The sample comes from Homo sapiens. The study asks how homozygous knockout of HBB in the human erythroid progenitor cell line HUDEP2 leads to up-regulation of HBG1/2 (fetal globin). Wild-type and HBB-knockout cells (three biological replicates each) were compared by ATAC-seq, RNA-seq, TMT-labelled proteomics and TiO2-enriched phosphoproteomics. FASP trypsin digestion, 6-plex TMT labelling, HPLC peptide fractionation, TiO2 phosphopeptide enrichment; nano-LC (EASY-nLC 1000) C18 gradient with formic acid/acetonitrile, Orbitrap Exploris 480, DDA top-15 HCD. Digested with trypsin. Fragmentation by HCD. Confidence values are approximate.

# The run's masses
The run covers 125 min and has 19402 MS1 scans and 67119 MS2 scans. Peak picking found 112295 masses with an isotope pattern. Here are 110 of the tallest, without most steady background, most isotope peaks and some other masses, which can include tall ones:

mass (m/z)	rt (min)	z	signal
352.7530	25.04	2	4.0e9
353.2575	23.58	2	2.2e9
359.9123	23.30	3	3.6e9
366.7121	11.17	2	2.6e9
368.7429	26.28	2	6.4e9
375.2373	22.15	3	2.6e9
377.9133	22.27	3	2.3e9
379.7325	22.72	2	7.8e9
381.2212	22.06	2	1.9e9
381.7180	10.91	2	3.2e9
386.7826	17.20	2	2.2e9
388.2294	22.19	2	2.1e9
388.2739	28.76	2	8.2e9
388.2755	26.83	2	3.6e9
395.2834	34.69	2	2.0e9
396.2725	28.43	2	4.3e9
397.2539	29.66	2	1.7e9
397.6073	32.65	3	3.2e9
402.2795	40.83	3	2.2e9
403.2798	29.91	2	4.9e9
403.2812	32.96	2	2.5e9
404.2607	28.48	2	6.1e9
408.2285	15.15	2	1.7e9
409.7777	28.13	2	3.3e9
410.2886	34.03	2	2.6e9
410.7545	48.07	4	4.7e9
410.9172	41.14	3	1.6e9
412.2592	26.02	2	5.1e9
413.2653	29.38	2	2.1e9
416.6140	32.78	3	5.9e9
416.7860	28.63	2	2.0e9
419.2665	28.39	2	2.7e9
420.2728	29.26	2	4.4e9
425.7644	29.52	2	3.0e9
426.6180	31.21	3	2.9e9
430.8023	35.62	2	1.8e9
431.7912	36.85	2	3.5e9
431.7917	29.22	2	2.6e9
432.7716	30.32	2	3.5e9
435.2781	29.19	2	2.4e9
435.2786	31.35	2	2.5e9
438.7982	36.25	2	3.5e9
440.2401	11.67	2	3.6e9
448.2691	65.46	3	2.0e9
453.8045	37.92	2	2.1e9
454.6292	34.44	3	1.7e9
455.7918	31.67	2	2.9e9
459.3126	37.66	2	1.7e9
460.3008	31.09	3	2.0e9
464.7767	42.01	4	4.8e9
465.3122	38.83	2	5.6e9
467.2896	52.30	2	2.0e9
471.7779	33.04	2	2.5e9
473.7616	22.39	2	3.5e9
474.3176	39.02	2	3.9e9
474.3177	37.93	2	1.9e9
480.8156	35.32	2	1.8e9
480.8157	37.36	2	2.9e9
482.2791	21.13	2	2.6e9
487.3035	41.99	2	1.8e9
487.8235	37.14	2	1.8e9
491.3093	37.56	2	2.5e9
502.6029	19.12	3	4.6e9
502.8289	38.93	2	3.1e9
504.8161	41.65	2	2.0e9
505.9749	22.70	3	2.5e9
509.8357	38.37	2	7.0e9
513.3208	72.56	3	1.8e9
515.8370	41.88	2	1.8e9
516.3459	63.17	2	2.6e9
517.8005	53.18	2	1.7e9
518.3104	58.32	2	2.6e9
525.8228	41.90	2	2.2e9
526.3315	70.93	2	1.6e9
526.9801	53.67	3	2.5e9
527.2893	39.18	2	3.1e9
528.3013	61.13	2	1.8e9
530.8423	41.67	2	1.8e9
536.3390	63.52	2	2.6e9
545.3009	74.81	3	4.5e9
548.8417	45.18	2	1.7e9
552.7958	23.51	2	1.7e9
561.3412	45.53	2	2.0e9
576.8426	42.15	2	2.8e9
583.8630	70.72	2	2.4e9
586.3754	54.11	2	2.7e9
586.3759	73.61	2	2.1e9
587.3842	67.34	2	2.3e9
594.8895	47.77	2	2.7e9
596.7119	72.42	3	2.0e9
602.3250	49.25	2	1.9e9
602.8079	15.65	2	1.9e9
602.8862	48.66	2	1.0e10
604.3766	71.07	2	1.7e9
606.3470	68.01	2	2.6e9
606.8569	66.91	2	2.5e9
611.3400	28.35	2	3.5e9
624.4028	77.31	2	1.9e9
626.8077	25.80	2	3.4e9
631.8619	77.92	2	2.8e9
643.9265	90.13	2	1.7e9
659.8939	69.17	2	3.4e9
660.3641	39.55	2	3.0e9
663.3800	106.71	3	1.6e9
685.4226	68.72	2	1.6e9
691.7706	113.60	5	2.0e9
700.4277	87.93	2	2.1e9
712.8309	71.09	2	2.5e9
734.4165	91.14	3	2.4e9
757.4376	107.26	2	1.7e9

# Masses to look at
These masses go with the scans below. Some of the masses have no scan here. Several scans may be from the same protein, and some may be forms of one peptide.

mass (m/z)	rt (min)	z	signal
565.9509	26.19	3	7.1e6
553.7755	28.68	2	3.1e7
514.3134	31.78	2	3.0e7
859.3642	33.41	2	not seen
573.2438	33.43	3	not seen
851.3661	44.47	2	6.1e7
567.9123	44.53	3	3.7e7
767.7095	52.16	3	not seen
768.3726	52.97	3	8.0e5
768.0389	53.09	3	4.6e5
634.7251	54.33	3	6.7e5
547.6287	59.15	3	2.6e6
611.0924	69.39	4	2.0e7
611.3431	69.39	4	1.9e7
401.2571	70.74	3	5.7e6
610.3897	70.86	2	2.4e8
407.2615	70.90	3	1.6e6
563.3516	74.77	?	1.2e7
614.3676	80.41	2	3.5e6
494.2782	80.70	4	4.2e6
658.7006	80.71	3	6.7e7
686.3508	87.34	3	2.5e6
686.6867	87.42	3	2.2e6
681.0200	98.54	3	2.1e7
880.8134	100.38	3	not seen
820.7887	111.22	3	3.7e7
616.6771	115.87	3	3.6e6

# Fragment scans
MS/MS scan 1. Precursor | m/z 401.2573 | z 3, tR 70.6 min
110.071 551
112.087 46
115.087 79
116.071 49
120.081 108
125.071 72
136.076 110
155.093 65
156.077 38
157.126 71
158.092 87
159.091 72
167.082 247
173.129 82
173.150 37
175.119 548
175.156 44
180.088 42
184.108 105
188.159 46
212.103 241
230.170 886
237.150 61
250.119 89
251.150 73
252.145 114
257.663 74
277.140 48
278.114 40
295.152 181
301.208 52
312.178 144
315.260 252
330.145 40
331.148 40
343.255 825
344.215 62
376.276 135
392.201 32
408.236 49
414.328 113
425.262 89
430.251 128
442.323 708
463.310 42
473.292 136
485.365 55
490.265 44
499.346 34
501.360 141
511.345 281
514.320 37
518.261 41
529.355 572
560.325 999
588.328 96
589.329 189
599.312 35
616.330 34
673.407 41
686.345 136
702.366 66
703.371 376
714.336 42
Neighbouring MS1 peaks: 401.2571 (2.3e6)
Annotation: 230.17 (tag ion); 315.26 (a1); 343.26 (b1); 376.28 (y1); 414.33 (a2); 442.32 (b2); 463.31 (y2); 501.36 (a3); 511.35 (b3-H2O); 529.36 (b3); 560.33 (y3); 673.41 (y4)
Likeliest peptide: (+229.16)-LVSID(-18.01)SK(+229.16) (confidence 0.80); alternatively (+229.16)-LVSIDS(-18.01)K(+229.16) (confidence 0.10)
Source protein: Filamin-A (FLNA, P21333) (or a close relative)

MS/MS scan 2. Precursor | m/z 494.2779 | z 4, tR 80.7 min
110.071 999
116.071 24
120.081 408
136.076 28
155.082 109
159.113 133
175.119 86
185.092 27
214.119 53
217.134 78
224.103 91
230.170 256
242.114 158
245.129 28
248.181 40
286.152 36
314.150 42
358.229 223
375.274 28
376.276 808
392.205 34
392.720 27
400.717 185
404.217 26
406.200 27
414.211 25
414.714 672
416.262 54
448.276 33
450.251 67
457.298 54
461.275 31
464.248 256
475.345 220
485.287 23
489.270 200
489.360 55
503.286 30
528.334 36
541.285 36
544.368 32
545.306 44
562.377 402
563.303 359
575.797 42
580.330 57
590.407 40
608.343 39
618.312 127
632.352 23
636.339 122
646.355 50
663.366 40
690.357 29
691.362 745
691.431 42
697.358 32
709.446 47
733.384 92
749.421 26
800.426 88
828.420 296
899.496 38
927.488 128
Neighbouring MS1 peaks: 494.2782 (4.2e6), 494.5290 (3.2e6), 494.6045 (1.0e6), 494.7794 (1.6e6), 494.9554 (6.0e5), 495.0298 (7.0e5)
Annotation: 110.07 (immonium H); 120.08 (immonium F); 155.08 (PG internal); 185.09 (SP internal); 217.13 (PF-CO internal); 224.10 (PGS-H2O internal); 230.17 (tag ion); 242.11 (PGS internal); 245.13 (PF internal); 376.28 (y1); 406.20 (b5-NH3++); 414.71 (b5++); 448.28 (b2); 464.25 (b6++); 475.35 (y2); 541.29 (b8++); 544.37 (y3-H2O); 562.38 (y3); 563.30 (b3); 575.80 (b9-H2O++); 663.37 (a4); 691.36 (b4); 691.43 (y4-H2O); 709.45 (y4); 800.43 (a5); 828.42 (b5); 899.50 (a6); 927.49 (b6)
Likeliest peptide: (+229.16)-FADQHVPGSPFSVK(+229.16) (confidence 0.99)
Source protein: Filamin-A (FLNA, P21333)

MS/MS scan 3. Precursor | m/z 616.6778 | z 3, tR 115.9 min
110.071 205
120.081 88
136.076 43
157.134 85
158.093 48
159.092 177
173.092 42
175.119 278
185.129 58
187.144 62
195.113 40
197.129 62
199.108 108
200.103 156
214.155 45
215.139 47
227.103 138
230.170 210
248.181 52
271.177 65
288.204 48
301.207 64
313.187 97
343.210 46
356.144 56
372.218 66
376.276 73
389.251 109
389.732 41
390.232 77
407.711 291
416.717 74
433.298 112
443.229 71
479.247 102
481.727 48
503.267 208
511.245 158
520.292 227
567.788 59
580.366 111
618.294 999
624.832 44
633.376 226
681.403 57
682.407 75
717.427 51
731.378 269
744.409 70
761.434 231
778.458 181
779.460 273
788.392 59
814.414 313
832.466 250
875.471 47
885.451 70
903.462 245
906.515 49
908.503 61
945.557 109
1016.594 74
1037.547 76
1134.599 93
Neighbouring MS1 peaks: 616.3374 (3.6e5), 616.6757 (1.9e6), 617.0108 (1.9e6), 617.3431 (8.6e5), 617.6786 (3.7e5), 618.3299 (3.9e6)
Annotation: 157.13 (AL-CO internal); 158.09 (y1-NH3); 173.09 (TA internal); 175.12 (y1); 185.13 (AL internal); 187.14 (LT-CO internal); 197.13 (LT-H2O internal); 200.10 (AQ internal); 215.14 (LT internal); 230.17 (tag ion); 271.18 (y2-NH3); 288.20 (y2); 301.21 (b1); 313.19 (LAQ internal); 389.25 (y3); 503.27 (b3); 520.29 (y4); 618.29 (b4); 633.38 (y5); 731.38 (b5); 744.41 (y6-NH3); 761.43 (y6); 814.41 (b6-H2O); 832.47 (y7); 875.47 (a7); 885.45 (b7-H2O); 903.46 (b7); 945.56 (y8); 1016.59 (y9)
Likeliest peptide: (+229.16)-ASDDLTALAQIMTIR (confidence 0.99)
Source protein: Cell division cycle 7-related protein kinase (CDC7, O00311)

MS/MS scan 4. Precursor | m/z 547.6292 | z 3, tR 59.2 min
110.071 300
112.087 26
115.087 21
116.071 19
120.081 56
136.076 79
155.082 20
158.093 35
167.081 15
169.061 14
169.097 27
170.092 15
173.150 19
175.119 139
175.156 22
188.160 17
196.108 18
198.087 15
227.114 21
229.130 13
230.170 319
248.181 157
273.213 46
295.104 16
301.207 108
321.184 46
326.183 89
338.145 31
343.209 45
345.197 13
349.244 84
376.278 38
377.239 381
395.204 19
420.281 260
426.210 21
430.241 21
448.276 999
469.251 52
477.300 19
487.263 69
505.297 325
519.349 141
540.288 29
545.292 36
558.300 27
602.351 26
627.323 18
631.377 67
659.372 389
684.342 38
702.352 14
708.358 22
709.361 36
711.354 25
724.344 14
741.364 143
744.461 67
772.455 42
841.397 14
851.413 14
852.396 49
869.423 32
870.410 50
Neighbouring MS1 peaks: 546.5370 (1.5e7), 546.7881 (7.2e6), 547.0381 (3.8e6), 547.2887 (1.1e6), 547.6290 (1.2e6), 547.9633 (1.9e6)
Annotation: 112.09 (immonium R-NH3); 120.08 (immonium F); 155.08 (GP internal); 158.09 (y1-NH3); 169.10 (PA internal); 175.12 (y1); 198.09 (GS(-18.01)A internal); 229.13 (y2-NH3); 230.17 (tag ion); 273.21 (a1); 301.21 (b1); 326.18 (y3-NH3); 343.21 (y3); 420.28 (a2); 426.21 (y10-H2O++); 430.24 (y4); 448.28 (b2); 469.25 (y5-H2O); 477.30 (a3); 487.26 (y5); 505.30 (b3); 540.29 (y6-H2O); 558.30 (y6); 602.35 (b4); 627.32 (y7); 631.38 (a5); 659.37 (b5); 684.34 (y8); 724.34 (y9-NH3); 741.36 (y9); 744.46 (a6); 772.46 (b6); 851.41 (y10-H2O); 852.40 (y10-NH3); 869.42 (y10)
Likeliest peptide: (+229.16)-AFGPGLQGGS(-18.01)AGSPAR (confidence 0.85)
Source protein: Filamin-A (FLNA, P21333)

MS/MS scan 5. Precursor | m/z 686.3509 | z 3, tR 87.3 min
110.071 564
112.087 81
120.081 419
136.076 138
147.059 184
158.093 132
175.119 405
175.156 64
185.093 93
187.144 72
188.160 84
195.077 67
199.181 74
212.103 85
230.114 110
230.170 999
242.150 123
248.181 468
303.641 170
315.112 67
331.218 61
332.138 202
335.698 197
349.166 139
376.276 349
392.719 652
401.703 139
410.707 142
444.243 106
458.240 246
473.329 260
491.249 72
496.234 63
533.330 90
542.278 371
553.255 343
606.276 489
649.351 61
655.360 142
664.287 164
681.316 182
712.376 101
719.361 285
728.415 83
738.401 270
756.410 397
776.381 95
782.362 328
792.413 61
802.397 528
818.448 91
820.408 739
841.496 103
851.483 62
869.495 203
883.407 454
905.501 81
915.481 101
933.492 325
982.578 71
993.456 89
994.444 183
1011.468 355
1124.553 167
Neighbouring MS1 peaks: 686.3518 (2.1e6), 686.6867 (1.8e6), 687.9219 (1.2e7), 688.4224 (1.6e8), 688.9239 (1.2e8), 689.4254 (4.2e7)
Annotation: 112.09 (immonium R-NH3); 120.08 (immonium F); 158.09 (y1-NH3); 175.12 (y1); 212.10 (QT-H2O internal); 230.11 (QT internal); 230.17 (tag ion); 242.15 (IQ internal); 332.14 (y2-NH3); 349.17 (y2); 444.24 (IQTT internal); 491.25 (b2); 496.23 (y3); 542.28 (b3-CH4SO); 553.26 (y4); 606.28 (b3); 655.36 (b4-CH4SO); 664.29 (y5-NH3); 681.32 (y5); 719.36 (b4); 756.41 (b5-CH4SO); 782.36 (y6); 792.41 (a5); 802.40 (b5-H2O); 820.41 (b5); 869.50 (b6-CH4SO); 883.41 (y7); 905.50 (a6); 915.48 (b6-H2O); 933.49 (b6); 982.58 (b7-CH4SO); 993.46 (y8-H2O); 994.44 (y8-NH3); 1011.47 (y8); 1124.55 (y9)
Likeliest peptide: [+229.1629]-M[+15.9949]NDLTIIQTTQGFC[+71.0371]R (confidence 0.90)
Source protein: Phosphopentomutase (PGM2, Q96G03)

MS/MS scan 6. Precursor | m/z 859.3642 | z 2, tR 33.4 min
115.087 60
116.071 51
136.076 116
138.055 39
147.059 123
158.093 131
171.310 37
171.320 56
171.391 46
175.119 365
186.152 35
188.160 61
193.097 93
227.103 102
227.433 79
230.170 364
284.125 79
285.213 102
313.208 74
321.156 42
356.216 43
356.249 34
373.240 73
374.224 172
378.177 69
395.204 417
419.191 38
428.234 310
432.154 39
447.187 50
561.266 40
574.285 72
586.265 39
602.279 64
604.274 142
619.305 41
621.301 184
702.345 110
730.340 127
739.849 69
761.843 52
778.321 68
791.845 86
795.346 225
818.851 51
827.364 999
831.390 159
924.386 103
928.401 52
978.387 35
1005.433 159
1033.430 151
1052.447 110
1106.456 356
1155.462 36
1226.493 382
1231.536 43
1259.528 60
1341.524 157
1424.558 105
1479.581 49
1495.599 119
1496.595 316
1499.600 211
Annotation: 136.08 (immonium Y); 158.09 (y1-NH3); 175.12 (y1); 230.17 (tag ion); 284.13 (PEG internal); 321.16 (y2-NH3); 378.18 (y3-NH3); 395.20 (y3); 428.23 (b2-CH4SO); 432.15 (C[+71.0371]QE internal); 447.19 (PEGY internal); 602.28 (b3-CH4SO); 604.27 (y5-NH3); 621.30 (y5); 730.34 (b4-CH4SO); 778.32 (y6-NH3); 795.35 (y6); 827.36 (prec-CH4SO++); 924.39 (y7); 1033.43 (b6-CH4SO); 1052.45 (y8); 1226.49 (y9); 1259.53 (b8-CH4SO); 1341.52 (y10)
Likeliest peptide: [+229.1629]-M[+15.9949]DC[+71.0371]QEC[+71.0371]PEGYR (confidence 0.90)
Source protein: Filamin-A (FLNA, P21333)

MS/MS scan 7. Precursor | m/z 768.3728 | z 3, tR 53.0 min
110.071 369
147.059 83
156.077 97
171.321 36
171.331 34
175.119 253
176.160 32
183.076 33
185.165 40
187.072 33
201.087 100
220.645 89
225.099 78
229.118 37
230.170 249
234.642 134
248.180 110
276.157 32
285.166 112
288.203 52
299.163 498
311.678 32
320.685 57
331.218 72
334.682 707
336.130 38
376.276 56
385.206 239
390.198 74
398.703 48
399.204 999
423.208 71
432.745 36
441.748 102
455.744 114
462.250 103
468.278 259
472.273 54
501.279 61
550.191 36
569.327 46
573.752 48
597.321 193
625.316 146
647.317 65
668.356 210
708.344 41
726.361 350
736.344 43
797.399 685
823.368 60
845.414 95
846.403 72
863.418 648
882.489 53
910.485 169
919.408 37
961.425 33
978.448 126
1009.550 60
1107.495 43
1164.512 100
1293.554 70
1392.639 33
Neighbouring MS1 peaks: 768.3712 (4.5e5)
Annotation: 110.07 (immonium H); 175.12 (y1); 183.08 (EA-H2O internal); 187.07 (EG internal); 201.09 (EA internal); 229.12 (VE internal); 230.17 (tag ion); 234.64 (b2++); 288.20 (y2); 299.16 (b3++); 331.22 (b1); 334.68 (b4++); 390.20 (b5-H2O++); 399.20 (b5++); 423.21 (y6-H2O++); 455.74 (b6++); 462.25 (y3); 468.28 (b2); 569.33 (a3); 573.75 (y9-H2O++); 597.32 (b3); 625.32 (y4); 668.36 (b4); 708.34 (y5-H2O); 726.36 (y5); 797.40 (b5); 845.41 (y6-H2O); 863.42 (y6); 882.49 (a6); 910.49 (b6); 961.43 (y7-NH3); 978.45 (y7); 1009.55 (b7); 1107.50 (y8); 1164.51 (y9); 1293.55 (y10)
Likeliest peptide: [+229.1629]-THEAEIVEGEN[+0.9840]HTYC[+71.0371]IR selected as M+1 (confidence 0.90)
Source protein: Filamin-A (FLNA, P21333)

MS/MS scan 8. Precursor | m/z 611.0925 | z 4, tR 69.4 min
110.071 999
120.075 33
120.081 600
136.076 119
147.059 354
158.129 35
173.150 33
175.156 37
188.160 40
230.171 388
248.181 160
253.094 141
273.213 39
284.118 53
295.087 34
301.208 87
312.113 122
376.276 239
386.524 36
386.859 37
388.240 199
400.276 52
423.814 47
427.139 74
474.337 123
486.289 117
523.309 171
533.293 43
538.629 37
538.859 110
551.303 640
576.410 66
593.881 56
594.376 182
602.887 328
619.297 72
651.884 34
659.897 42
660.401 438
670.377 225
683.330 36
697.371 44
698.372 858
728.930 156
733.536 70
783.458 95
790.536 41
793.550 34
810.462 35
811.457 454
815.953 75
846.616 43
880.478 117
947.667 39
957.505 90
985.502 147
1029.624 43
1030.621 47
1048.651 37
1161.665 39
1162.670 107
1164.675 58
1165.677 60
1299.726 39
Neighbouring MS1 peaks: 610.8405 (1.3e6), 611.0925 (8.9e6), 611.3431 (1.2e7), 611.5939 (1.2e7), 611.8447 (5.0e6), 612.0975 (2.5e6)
Annotation: 110.07 (immonium H); 120.08 (immonium F); 136.08 (immonium Y); 230.17 (tag ion); 253.09 (HD internal); 273.21 (a1); 284.12 (C[+71.0371]H-CO internal); 301.21 (b1); 312.11 (C[+71.0371]H internal); 376.28 (y1); 388.24 (b2); 423.81 (y3++); 427.14 (C[+71.0371]HD internal); 474.34 (y4++); 486.29 (y8+++); 523.31 (a3); 533.29 (b3-H2O); 538.86 (y5++); 551.30 (b3); 593.88 (y6-H2O++); 594.38 (y6-NH3++); 602.89 (y6++); 619.30 (b8++); 651.88 (y7-NH3++); 660.40 (y7++); 670.38 (a4); 683.33 (b9++); 698.37 (b4); 728.93 (y8++); 733.54 (y2); 783.46 (a5); 811.46 (b5); 815.95 (y9++); 846.62 (y3); 947.67 (y4); 957.51 (a6); 985.50 (b6)
Likeliest peptide: [+229.1629]-ASYFIC[+71.0371]HDQETIK[+229.1629]K[+229.1629] (confidence 0.90)
Source protein: Phosphopentomutase (PGM2, Q96G03)

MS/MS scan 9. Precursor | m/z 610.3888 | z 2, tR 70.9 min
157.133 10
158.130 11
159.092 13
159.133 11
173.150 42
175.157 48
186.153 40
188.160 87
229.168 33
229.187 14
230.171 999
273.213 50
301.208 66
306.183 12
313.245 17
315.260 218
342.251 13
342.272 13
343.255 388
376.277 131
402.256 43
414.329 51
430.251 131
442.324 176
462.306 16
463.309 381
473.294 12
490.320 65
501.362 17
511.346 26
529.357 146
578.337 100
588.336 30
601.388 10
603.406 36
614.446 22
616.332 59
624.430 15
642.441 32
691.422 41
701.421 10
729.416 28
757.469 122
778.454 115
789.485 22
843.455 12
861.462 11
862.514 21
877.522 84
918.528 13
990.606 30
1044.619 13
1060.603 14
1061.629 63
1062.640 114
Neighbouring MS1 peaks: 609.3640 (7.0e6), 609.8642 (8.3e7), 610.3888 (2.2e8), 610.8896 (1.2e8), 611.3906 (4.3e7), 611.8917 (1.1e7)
Annotation: 230.17 (tag ion); 315.26 (a1); 343.26 (b1); 376.28 (y1); 414.33 (a2); 442.32 (b2); 463.31 (y2); 501.36 (a3); 511.35 (b3-H2O); 529.36 (b3); 578.34 (y3); 601.39 (prec-H2O++); 614.45 (a4); 624.43 (b4-H2O); 642.44 (b4); 691.42 (y4); 757.47 (b5); 778.45 (y5); 877.52 (y6)
Likeliest peptide: (+229.16)-LVSIDSK(+229.16) (confidence 0.99)
Source protein: Filamin-A (FLNA, P21333) (or a close relative)

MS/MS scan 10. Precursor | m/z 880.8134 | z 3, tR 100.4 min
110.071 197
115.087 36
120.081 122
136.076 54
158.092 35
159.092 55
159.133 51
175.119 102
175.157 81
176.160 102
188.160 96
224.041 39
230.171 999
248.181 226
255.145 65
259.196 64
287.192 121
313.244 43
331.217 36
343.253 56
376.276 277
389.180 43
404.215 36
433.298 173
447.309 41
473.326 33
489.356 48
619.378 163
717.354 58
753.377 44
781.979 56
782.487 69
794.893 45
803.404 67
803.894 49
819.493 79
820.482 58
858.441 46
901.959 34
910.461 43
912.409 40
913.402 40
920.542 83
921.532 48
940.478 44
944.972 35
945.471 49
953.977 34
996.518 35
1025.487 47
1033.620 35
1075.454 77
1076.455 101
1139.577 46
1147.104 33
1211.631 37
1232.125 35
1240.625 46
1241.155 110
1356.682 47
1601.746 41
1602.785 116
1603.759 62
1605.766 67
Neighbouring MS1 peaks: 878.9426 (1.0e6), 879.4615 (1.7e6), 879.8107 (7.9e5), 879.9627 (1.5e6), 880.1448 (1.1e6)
Annotation: no ion series assigned
Likeliest peptide: no confident match

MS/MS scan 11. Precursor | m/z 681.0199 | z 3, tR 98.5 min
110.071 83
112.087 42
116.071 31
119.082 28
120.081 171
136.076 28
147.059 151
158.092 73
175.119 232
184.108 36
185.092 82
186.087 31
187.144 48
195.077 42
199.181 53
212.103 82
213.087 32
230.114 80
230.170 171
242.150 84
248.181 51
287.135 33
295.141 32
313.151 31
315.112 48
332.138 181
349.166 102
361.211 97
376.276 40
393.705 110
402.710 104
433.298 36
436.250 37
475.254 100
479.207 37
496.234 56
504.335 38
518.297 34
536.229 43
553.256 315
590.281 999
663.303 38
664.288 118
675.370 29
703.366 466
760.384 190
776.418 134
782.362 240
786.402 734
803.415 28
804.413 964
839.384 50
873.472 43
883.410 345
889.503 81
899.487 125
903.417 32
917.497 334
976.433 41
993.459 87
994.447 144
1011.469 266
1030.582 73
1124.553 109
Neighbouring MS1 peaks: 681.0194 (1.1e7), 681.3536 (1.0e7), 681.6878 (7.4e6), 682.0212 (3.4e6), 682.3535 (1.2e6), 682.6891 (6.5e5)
Relative to scan 5, the neutral mass is about 15.99 Da lighter. Recurring here: that scan's y1, y2, y3, y4, y6, y7, y8 and y9. Shifted by that mass: scan 5's b2 to 475.25, b3 to 590.28, b4 to 703.37, b5 to 804.41, b6 to 917.50.
Annotation: 112.09 (immonium R-NH3); 120.08 (immonium F); 158.09 (y1-NH3); 175.12 (y1); 186.09 (QG internal); 212.10 (QT-H2O internal); 230.11 (QT internal); 230.17 (tag ion); 242.15 (IQ internal); 287.14 (TQG internal); 332.14 (y2-NH3); 349.17 (y2); 361.21 (b1); 475.25 (b2); 479.21 (y3-NH3); 496.23 (y3); 536.23 (y4-NH3); 553.26 (y4); 590.28 (b3); 664.29 (y5-NH3); 675.37 (a4); 703.37 (b4); 776.42 (a5); 782.36 (y6); 786.40 (b5-H2O); 804.41 (b5); 883.41 (y7); 889.50 (a6); 899.49 (b6-H2O); 917.50 (b6); 993.46 (y8-H2O); 994.45 (y8-NH3); 1011.47 (y8); 1030.58 (b7); 1124.55 (y9)
Likeliest peptide: [+229.1629]-MNDLTIIQTTQGFC[+71.0371]R (confidence 0.90)
Source protein: Phosphopentomutase (PGM2, Q96G03)

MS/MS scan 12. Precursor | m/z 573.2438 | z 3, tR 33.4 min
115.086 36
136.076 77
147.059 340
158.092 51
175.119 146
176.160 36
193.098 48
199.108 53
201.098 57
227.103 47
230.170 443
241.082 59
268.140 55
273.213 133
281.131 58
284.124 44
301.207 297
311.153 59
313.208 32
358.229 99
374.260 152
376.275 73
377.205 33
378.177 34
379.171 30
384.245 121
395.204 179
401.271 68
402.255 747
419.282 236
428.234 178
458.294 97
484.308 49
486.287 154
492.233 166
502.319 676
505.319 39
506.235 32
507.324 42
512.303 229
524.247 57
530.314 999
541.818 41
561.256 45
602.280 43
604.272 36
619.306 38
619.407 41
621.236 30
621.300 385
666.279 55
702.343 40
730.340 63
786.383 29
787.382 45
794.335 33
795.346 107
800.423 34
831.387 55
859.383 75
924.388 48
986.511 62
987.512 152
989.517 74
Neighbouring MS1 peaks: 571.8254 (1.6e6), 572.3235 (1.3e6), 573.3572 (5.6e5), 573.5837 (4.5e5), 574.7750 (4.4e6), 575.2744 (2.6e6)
Same neutral mass as scan 6, in a different charge state and at about the same time. Shared peaks include that scan's y1, y3, y5, y6 and y7.
Annotation: 136.08 (immonium Y); 158.09 (y1-NH3); 175.12 (y1); 230.17 (tag ion); 311.15 (y5++); 377.21 (b1); 378.18 (y3-NH3); 395.20 (y3); 428.23 (b2-CH4SO); 492.23 (b2); 506.24 (y4-H2O); 524.25 (y4); 602.28 (b3-CH4SO); 604.27 (y5-NH3); 621.30 (y5); 666.28 (b3); 730.34 (b4-CH4SO); 794.34 (b4); 795.35 (y6); 859.38 (b5-CH4SO); 924.39 (y7)
Likeliest peptide: [+229.1629]-M[+15.9949]DC[+71.0371]QEC[+71.0371]PEGYR (confidence 0.90)
Source protein: Filamin-A (FLNA, P21333)

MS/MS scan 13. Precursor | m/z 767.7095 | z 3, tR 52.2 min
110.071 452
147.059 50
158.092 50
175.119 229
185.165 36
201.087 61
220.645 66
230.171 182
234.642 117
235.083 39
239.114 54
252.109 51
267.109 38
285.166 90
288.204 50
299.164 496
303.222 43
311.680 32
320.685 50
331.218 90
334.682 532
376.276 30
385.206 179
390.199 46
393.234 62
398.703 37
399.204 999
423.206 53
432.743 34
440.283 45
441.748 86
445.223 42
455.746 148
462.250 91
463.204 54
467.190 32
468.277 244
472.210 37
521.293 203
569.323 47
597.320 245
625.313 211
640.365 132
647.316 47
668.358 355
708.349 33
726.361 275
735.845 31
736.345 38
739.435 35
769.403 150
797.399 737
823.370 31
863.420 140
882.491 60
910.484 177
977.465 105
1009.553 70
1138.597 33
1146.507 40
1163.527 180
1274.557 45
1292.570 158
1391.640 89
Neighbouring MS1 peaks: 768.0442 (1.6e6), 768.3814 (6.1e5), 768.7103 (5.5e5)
Annotation: 110.07 (immonium H); 158.09 (y1-NH3); 175.12 (y1); 201.09 (EA internal); 230.17 (tag ion); 234.64 (b2++); 239.11 (HT internal); 252.11 (NH internal); 267.11 (HE internal); 288.20 (y2); 299.16 (b3++); 303.22 (a1); 331.22 (b1); 334.68 (b4++); 390.20 (b5-H2O++); 399.20 (b5++); 423.21 (y6-H2O++); 440.28 (a2); 445.22 (y3-NH3); 455.75 (b6++); 462.25 (y3); 467.19 (HEAE internal); 468.28 (b2); 569.32 (a3); 597.32 (b3); 625.31 (y4); 640.37 (a4); 668.36 (b4); 708.35 (y5-H2O); 726.36 (y5); 769.40 (a5); 797.40 (b5); 863.42 (y6); 882.49 (a6); 910.48 (b6); 977.47 (y7); 1009.55 (b7); 1138.60 (b8); 1146.51 (y9-NH3); 1163.53 (y9); 1274.56 (y10-H2O); 1292.57 (y10); 1391.64 (y11)
Likeliest peptide: [+229.1629]-THEAEIVEGENHTYC[+71.0371]IR (confidence 0.90)
Source protein: Filamin-A (FLNA, P21333)

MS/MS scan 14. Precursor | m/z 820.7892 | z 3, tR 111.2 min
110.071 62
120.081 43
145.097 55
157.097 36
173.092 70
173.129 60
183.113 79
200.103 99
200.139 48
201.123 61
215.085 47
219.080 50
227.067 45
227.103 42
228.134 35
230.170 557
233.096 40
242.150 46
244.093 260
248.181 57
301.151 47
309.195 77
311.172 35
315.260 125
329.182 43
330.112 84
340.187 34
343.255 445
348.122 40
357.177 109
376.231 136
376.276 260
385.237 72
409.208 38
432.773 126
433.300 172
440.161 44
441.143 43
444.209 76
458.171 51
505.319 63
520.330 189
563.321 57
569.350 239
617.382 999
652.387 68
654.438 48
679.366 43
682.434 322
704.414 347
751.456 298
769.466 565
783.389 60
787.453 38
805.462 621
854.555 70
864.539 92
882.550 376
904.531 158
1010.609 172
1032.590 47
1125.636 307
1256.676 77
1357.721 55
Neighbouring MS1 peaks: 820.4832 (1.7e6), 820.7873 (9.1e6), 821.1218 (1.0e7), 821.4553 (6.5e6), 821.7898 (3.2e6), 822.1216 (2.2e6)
Annotation: 145.10 (TA-CO internal); 173.09 (TA internal); 173.13 (IS-CO internal); 183.11 (IS-H2O internal); 200.10 (AQ internal); 200.14 (QV-CO internal); 201.12 (IS internal); 215.09 (MT-H2O internal); 227.10 (PE internal); 228.13 (QV internal); 230.17 (tag ion); 233.10 (MT internal); 242.15 (IQ internal); 244.09 (QD internal); 301.15 (TAQ internal); 309.20 (y4++); 311.17 (SIQ-H2O internal); 315.26 (a1); 329.18 (SIQ internal); 330.11 (DMT-H2O internal); 340.19 (PEI internal); 343.26 (b1); 348.12 (DMT internal); 357.18 (IQD internal); 376.28 (y1); 433.30 (y2); 444.21 (SIQD internal); 520.33 (y3); 569.35 (b3); 617.38 (y4); 654.44 (a4); 682.43 (b4); 704.41 (y5); 751.46 (b5-H2O); 769.47 (b5); 787.45 (y6-H2O); 805.46 (y6); 854.56 (a6); 864.54 (b6-H2O); 882.55 (b6); 904.53 (y7); 1010.61 (b7); 1032.59 (y8); 1125.64 (b8); 1256.68 (b9); 1357.72 (b10)
Likeliest peptide: (+229.16)-IPEISIQDMTAQVTSPSGK(+229.16) (confidence 0.99)
Source protein: Filamin-A (FLNA, P21333)

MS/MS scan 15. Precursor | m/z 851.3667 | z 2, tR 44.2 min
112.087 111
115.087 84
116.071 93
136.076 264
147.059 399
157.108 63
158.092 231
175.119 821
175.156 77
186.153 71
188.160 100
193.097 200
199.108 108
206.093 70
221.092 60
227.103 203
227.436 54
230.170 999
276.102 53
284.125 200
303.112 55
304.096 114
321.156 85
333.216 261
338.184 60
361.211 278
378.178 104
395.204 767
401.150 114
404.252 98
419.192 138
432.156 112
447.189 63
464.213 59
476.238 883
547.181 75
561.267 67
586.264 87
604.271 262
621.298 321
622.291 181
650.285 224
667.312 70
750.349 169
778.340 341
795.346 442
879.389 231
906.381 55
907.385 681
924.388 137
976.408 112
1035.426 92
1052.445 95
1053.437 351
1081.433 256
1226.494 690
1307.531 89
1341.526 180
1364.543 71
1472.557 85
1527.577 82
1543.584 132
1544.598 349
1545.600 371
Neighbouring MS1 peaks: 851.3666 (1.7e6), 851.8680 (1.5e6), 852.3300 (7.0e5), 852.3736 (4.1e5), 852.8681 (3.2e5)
Compared with scan 12, the neutral mass is about 15.99 Da lighter. Recurring here: scan 12's y1, y3, y5, y6 and y7. Shifted by that mass: that scan's b1 to 361.21, b2 to 476.24, b3 to 650.29, b4 to 778.34.
Annotation: 112.09 (immonium R-NH3); 136.08 (immonium Y); 157.11 (y1-H2O); 158.09 (y1-NH3); 175.12 (y1); 193.10 (GY-CO internal); 199.11 (PE-CO internal); 221.09 (GY internal); 227.10 (PE internal); 230.17 (tag ion); 276.10 (EC[+71.0371]-CO internal); 284.13 (PEG internal); 303.11 (C[+71.0371]Q internal); 304.10 (EC[+71.0371] internal); 321.16 (y2-NH3); 333.22 (a1); 338.18 (y2); 361.21 (b1); 378.18 (y3-NH3); 395.20 (y3); 401.15 (EC[+71.0371]P internal); 432.16 (C[+71.0371]QE internal); 447.19 (PEGY internal); 476.24 (b2); 547.18 (DC[+71.0371]QE internal); 604.27 (y5-NH3); 621.30 (y5); 622.29 (a3); 650.29 (b3); 750.35 (a4); 778.34 (b4); 795.35 (y6); 879.39 (a5); 906.38 (y7-H2O); 907.39 (b5); 924.39 (y7); 1035.43 (y8-NH3); 1052.45 (y8); 1053.44 (a6); 1081.43 (b6); 1226.49 (y9); 1307.53 (b8); 1341.53 (y10); 1364.54 (b9)
Likeliest peptide: [+229.1629]-MDC[+71.0371]QEC[+71.0371]PEGYR (confidence 0.90)
Source protein: Filamin-A (FLNA, P21333)

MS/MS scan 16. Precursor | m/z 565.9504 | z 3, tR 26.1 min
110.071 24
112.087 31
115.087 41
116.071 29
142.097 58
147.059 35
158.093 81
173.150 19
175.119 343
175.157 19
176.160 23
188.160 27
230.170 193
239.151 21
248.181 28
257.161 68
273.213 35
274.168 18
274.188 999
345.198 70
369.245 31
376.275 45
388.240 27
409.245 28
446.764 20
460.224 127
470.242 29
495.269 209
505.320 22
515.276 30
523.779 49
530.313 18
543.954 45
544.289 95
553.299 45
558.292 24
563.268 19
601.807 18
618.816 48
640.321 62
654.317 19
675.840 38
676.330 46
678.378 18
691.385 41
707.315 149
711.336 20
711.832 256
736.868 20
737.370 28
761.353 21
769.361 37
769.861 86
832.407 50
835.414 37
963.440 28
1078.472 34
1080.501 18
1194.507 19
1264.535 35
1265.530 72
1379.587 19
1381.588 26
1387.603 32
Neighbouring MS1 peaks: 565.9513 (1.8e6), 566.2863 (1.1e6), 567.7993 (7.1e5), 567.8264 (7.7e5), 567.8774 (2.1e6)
Annotation: 112.09 (immonium R-NH3); 158.09 (y1-NH3); 175.12 (y1); 230.17 (tag ion); 257.16 (y2-NH3); 274.19 (y2); 345.20 (b1); 409.25 (b3++); 460.22 (b2); 495.27 (b5++); 523.78 (b6++); 530.31 (DK[+229.1629]G internal); 558.29 (b7-H2O++); 618.82 (y9++); 654.32 (b8++); 676.33 (y10++); 707.32 (y6); 711.83 (b9++)
Likeliest peptide: [+229.1629]-DDK[+229.1629]GDGSC[+71.0371]DVR (confidence 0.90)
Source protein: Filamin-A (FLNA, P21333) (or a close relative)

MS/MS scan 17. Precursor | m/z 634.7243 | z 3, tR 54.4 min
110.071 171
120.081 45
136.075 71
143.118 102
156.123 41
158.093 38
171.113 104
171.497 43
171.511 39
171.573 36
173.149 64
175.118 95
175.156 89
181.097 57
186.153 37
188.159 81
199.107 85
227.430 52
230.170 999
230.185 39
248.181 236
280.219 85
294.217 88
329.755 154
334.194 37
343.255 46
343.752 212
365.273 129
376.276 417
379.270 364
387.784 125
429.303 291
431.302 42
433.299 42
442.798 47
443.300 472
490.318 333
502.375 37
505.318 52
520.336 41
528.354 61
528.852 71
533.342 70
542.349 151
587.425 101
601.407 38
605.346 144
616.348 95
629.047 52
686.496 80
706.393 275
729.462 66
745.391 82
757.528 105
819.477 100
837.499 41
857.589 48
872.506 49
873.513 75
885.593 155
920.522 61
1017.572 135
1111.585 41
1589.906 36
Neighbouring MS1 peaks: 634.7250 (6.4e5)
Annotation: 143.12 (VA-CO internal); 171.11 (VA internal); 181.10 (PT-H2O internal); 199.11 (PT internal); 230.17 (tag ion); 294.22 (b1++); 343.75 (b2++); 376.28 (y1); 379.27 (b3++); 443.30 (b4++); 490.32 (y2); 533.34 (b6-H2O++); 542.35 (b6++); 587.43 (b1); 605.35 (y3); 629.05 (prec-NH3+++); 686.50 (b2); 706.39 (y4); 757.53 (b3); 819.48 (y5); 885.59 (b4); 920.52 (y6); 1017.57 (y7)
Likeliest peptide: (+229.16)-K(+229.16)VAQPTITDNK(+229.16) (confidence 0.99)
Source protein: Filamin-A (FLNA, P21333)

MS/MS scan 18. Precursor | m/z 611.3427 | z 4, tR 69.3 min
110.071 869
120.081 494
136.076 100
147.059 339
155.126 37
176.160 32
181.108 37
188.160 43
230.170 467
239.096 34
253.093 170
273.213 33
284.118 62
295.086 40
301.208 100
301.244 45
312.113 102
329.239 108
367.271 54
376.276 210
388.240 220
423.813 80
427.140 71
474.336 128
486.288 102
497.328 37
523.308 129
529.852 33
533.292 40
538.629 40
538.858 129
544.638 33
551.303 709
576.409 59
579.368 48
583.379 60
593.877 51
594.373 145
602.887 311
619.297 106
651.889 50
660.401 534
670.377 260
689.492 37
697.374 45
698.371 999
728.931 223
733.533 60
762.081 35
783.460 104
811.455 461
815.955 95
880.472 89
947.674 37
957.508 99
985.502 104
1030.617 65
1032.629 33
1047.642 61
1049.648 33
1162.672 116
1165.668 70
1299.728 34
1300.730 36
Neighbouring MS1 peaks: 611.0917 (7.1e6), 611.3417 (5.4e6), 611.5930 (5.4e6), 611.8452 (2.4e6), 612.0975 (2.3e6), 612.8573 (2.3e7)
Annotation: 110.07 (immonium H); 120.08 (immonium F); 136.08 (immonium Y); 230.17 (tag ion); 253.09 (HD internal); 273.21 (a1); 284.12 (C[+71.0371]H-CO internal); 301.21 (b1); 312.11 (C[+71.0371]H internal); 367.27 (y2++); 376.28 (y1); 388.24 (b2); 423.81 (y3++); 427.14 (C[+71.0371]HD internal); 474.34 (y4++); 486.29 (y8+++); 523.31 (a3); 529.85 (y5-H2O++); 533.29 (b3-H2O); 538.86 (y5++); 551.30 (b3); 593.88 (y6-H2O++); 594.37 (y6-NH3++); 602.89 (y6++); 619.30 (b8++); 651.89 (y7-NH3++); 660.40 (y7++); 670.38 (a4); 698.37 (b4); 728.93 (y8++); 733.53 (y2); 783.46 (a5); 811.46 (b5); 815.96 (y9++); 947.67 (y4); 957.51 (a6); 985.50 (b6)
Likeliest peptide: [+229.1629]-ASYFIC[+71.0371]HDQETIK[+229.1629]K[+229.1629] selected as M+1 (confidence 0.90)
Source protein: Phosphopentomutase (PGM2, Q96G03)

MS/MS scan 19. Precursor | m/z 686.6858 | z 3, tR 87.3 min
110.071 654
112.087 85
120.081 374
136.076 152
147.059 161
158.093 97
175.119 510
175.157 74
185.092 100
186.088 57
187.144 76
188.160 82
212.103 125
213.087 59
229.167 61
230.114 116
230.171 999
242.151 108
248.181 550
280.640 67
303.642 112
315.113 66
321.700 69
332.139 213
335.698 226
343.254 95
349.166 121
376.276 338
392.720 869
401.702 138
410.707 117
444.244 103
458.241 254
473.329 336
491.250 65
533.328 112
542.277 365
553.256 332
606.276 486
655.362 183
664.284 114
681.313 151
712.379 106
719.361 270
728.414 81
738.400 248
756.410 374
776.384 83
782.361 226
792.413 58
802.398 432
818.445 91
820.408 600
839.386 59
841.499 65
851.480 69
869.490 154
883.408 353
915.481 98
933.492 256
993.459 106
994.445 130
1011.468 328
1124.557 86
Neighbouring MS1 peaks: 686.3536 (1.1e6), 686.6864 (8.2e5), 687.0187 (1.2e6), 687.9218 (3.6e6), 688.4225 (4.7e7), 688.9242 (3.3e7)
Annotation: 112.09 (immonium R-NH3); 120.08 (immonium F); 158.09 (y1-NH3); 175.12 (y1); 230.17 (tag ion); 332.14 (y2-NH3); 349.17 (y2); 444.24 (IQTT internal); 491.25 (b2); 542.28 (b3-CH4SO); 553.26 (y4); 606.28 (b3); 655.36 (b4-CH4SO); 664.28 (y5-NH3); 681.31 (y5); 719.36 (b4); 756.41 (b5-CH4SO); 782.36 (y6); 792.41 (a5); 802.40 (b5-H2O); 820.41 (b5); 869.49 (b6-CH4SO); 883.41 (y7); 915.48 (b6-H2O); 933.49 (b6); 993.46 (y8-H2O); 994.45 (y8-NH3); 1011.47 (y8); 1124.56 (y9)
Likeliest peptide: [+229.1629]-M[+15.9949]NDLTIIQTTQGFC[+71.0371]R selected as M+1 (confidence 0.90)
Source protein: Phosphopentomutase (PGM2, Q96G03)

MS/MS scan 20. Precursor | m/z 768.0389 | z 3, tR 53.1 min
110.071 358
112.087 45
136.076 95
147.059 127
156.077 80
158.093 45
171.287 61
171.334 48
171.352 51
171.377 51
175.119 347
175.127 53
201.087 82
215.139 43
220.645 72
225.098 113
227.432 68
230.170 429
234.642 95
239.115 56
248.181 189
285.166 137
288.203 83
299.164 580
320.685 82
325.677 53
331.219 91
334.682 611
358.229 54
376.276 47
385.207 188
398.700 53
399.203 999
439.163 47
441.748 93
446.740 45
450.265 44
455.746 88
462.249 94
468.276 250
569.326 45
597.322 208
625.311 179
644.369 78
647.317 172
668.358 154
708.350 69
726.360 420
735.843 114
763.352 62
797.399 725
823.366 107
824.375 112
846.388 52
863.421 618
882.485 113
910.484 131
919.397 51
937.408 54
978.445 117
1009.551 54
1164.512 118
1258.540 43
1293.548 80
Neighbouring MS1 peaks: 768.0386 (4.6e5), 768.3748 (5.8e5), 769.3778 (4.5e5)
Relative to scan 13, this peptide measures about 0.99 Da heavier. Shared peaks include that scan's b6++, b7, y1, y2, y3, y4, y5 and y6. Moved by the same mass: scan 13's y7 to 978.45, y9 to 1164.51, y10 to 1293.55.
Annotation: 110.07 (immonium H); 112.09 (immonium R-NH3); 136.08 (immonium Y); 158.09 (y1-NH3); 175.12 (y1); 201.09 (EA internal); 230.17 (tag ion); 234.64 (b2++); 239.12 (HT internal); 288.20 (y2); 299.16 (b3++); 325.68 (b4-H2O++); 331.22 (b1); 334.68 (b4++); 399.20 (b5++); 439.16 (TYC[+71.0371] internal); 446.74 (b6-H2O++); 450.27 (b2-H2O); 455.75 (b6++); 462.25 (y3); 468.28 (b2); 569.33 (a3); 597.32 (b3); 625.31 (y4); 668.36 (b4); 708.35 (y5-H2O); 726.36 (y5); 797.40 (b5); 846.39 (y6-NH3); 863.42 (y6); 882.49 (a6); 910.48 (b6); 978.45 (y7); 1009.55 (b7); 1164.51 (y9); 1293.55 (y10)
Likeliest peptide: [+229.1629]-THEAEIVEGEN[+0.9840]HTYC[+71.0371]IR (confidence 0.90)
Source protein: Filamin-A (FLNA, P21333)

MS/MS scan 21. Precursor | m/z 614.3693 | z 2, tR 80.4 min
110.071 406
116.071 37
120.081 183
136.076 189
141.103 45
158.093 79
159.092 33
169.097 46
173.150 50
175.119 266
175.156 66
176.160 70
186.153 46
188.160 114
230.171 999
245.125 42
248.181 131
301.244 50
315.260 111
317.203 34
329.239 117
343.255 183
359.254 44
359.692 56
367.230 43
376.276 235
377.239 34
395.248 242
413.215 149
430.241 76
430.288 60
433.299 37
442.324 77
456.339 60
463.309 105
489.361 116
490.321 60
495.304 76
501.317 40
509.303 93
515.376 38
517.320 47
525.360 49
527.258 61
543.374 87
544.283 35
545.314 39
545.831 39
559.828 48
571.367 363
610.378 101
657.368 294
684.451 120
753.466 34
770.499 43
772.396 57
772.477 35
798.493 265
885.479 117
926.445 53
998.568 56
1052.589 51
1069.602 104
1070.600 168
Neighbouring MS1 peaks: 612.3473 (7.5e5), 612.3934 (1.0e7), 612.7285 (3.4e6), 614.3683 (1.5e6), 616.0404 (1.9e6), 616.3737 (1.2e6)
Annotation: 158.09 (y1-NH3); 175.12 (y1); 230.17 (tag ion); 245.13 (y2-NH3); 315.26 (a1); 343.26 (b1); 413.22 (y4-NH3); 430.24 (y4); 456.34 (b2); 527.26 (y5-NH3); 543.37 (a3); 544.28 (y5); 571.37 (b3); 657.37 (y6); 684.45 (b4); 770.50 (a5); 772.40 (y7); 798.49 (b5); 885.48 (y8)
Likeliest peptide: (+229.16)-LLDLNPASR (confidence 0.99)
Source protein: Cell division cycle 7-related protein kinase (CDC7, O00311)

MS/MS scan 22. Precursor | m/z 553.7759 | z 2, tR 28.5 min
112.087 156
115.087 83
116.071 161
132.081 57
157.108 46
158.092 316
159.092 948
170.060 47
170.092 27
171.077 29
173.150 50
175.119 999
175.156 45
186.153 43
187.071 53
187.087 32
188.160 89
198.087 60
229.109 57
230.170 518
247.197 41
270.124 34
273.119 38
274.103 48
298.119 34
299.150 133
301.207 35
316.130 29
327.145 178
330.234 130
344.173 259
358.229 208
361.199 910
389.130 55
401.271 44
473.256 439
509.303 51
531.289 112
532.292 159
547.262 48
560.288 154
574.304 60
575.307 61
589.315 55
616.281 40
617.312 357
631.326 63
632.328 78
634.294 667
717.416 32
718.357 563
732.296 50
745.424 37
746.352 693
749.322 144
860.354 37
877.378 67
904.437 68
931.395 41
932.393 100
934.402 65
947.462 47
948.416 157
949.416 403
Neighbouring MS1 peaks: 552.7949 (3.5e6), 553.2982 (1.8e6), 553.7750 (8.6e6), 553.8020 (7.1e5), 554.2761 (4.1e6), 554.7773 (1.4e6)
Annotation: 112.09 (immonium R-NH3); 157.11 (y1-H2O); 158.09 (y1-NH3); 159.09 (immonium W); 175.12 (y1); 187.07 (GE internal); 230.17 (tag ion); 274.10 (SGE internal); 298.12 (EW-H2O internal); 316.13 (EW internal); 330.23 (a1); 344.17 (y2-NH3); 358.23 (b1); 361.20 (y2); 389.13 (DSGE internal); 473.26 (b2); 532.29 (a3); 547.26 (y4); 560.29 (b3); 589.32 (a4); 616.28 (y5-H2O); 617.31 (b4); 634.29 (y5); 718.36 (a5); 732.30 (y6-NH3); 746.35 (b5); 749.32 (y6)
Likeliest peptide: (+229.16)-QDSGEWR (confidence 0.99)
Source protein: Phosphopentomutase (PGM2, Q96G03)

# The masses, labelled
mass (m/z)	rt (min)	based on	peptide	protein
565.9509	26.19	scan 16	[+229.1629]-DDK[+229.1629]GDGSC[+71.0371]DVR	FLNA (or a close relative)
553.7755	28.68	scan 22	(+229.16)-QDSGEWR	PGM2
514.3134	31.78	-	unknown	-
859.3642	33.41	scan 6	[+229.1629]-M[+15.9949]DC[+71.0371]QEC[+71.0371]PEGYR	FLNA
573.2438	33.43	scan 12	[+229.1629]-M[+15.9949]DC[+71.0371]QEC[+71.0371]PEGYR	FLNA
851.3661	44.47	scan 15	[+229.1629]-MDC[+71.0371]QEC[+71.0371]PEGYR	FLNA
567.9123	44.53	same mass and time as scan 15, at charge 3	[+229.1629]-MDC[+71.0371]QEC[+71.0371]PEGYR	FLNA
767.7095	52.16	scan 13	[+229.1629]-THEAEIVEGENHTYC[+71.0371]IR	FLNA
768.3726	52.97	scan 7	[+229.1629]-THEAEIVEGEN[+0.9840]HTYC[+71.0371]IR selected as M+1	FLNA
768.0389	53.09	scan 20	[+229.1629]-THEAEIVEGEN[+0.9840]HTYC[+71.0371]IR	FLNA
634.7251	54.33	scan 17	(+229.16)-K(+229.16)VAQPTITDNK(+229.16)	FLNA
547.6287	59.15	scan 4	(+229.16)-AFGPGLQGGS(-18.01)AGSPAR	FLNA
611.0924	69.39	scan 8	[+229.1629]-ASYFIC[+71.0371]HDQETIK[+229.1629]K[+229.1629]	PGM2
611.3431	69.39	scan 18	[+229.1629]-ASYFIC[+71.0371]HDQETIK[+229.1629]K[+229.1629] selected as M+1	PGM2
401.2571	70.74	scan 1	(+229.16)-LVSID(-18.01)SK(+229.16) (site uncertain)	FLNA (or a close relative)
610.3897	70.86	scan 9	(+229.16)-LVSIDSK(+229.16)	FLNA (or a close relative)
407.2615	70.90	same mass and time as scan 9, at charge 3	(+229.16)-LVSIDSK(+229.16)	FLNA (or a close relative)
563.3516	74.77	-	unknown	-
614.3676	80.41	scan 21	(+229.16)-LLDLNPASR	CDC7
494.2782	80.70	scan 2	(+229.16)-FADQHVPGSPFSVK(+229.16)	FLNA
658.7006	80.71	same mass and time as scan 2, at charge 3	(+229.16)-FADQHVPGSPFSVK(+229.16)	FLNA
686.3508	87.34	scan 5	[+229.1629]-M[+15.9949]NDLTIIQTTQGFC[+71.0371]R	PGM2
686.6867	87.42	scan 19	[+229.1629]-M[+15.9949]NDLTIIQTTQGFC[+71.0371]R selected as M+1	PGM2
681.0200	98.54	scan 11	[+229.1629]-MNDLTIIQTTQGFC[+71.0371]R	PGM2
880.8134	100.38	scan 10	unknown	-
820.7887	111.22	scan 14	(+229.16)-IPEISIQDMTAQVTSPSGK(+229.16)	FLNA
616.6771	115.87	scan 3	(+229.16)-ASDDLTALAQIMTIR	CDC7

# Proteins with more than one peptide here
- Scans 1, 2, 4, 6, 7, 9, 12, 13, 14, 15, 16, 17 and 20: 8 peptides of Filamin-A (FLNA, P21333). These scans cover residues 121-127, 624-634, 1072-1087, 1814-1824, 2120-2133, 2166-2201 and 2474-2484 of its 2647 residues. 2 of the peptides could also come from a close relative.
- Scans 3 and 21: 2 peptides of Cell division cycle 7-related protein kinase (CDC7, O00311). These scans cover residues 417-431 and 549-557 of its 574 residues.
- Scans 5, 8, 11, 18, 19 and 22: 3 peptides of Phosphopentomutase (PGM2, Q96G03). These scans cover residues 73-87, 334-340 and 479-492 of its 612 residues.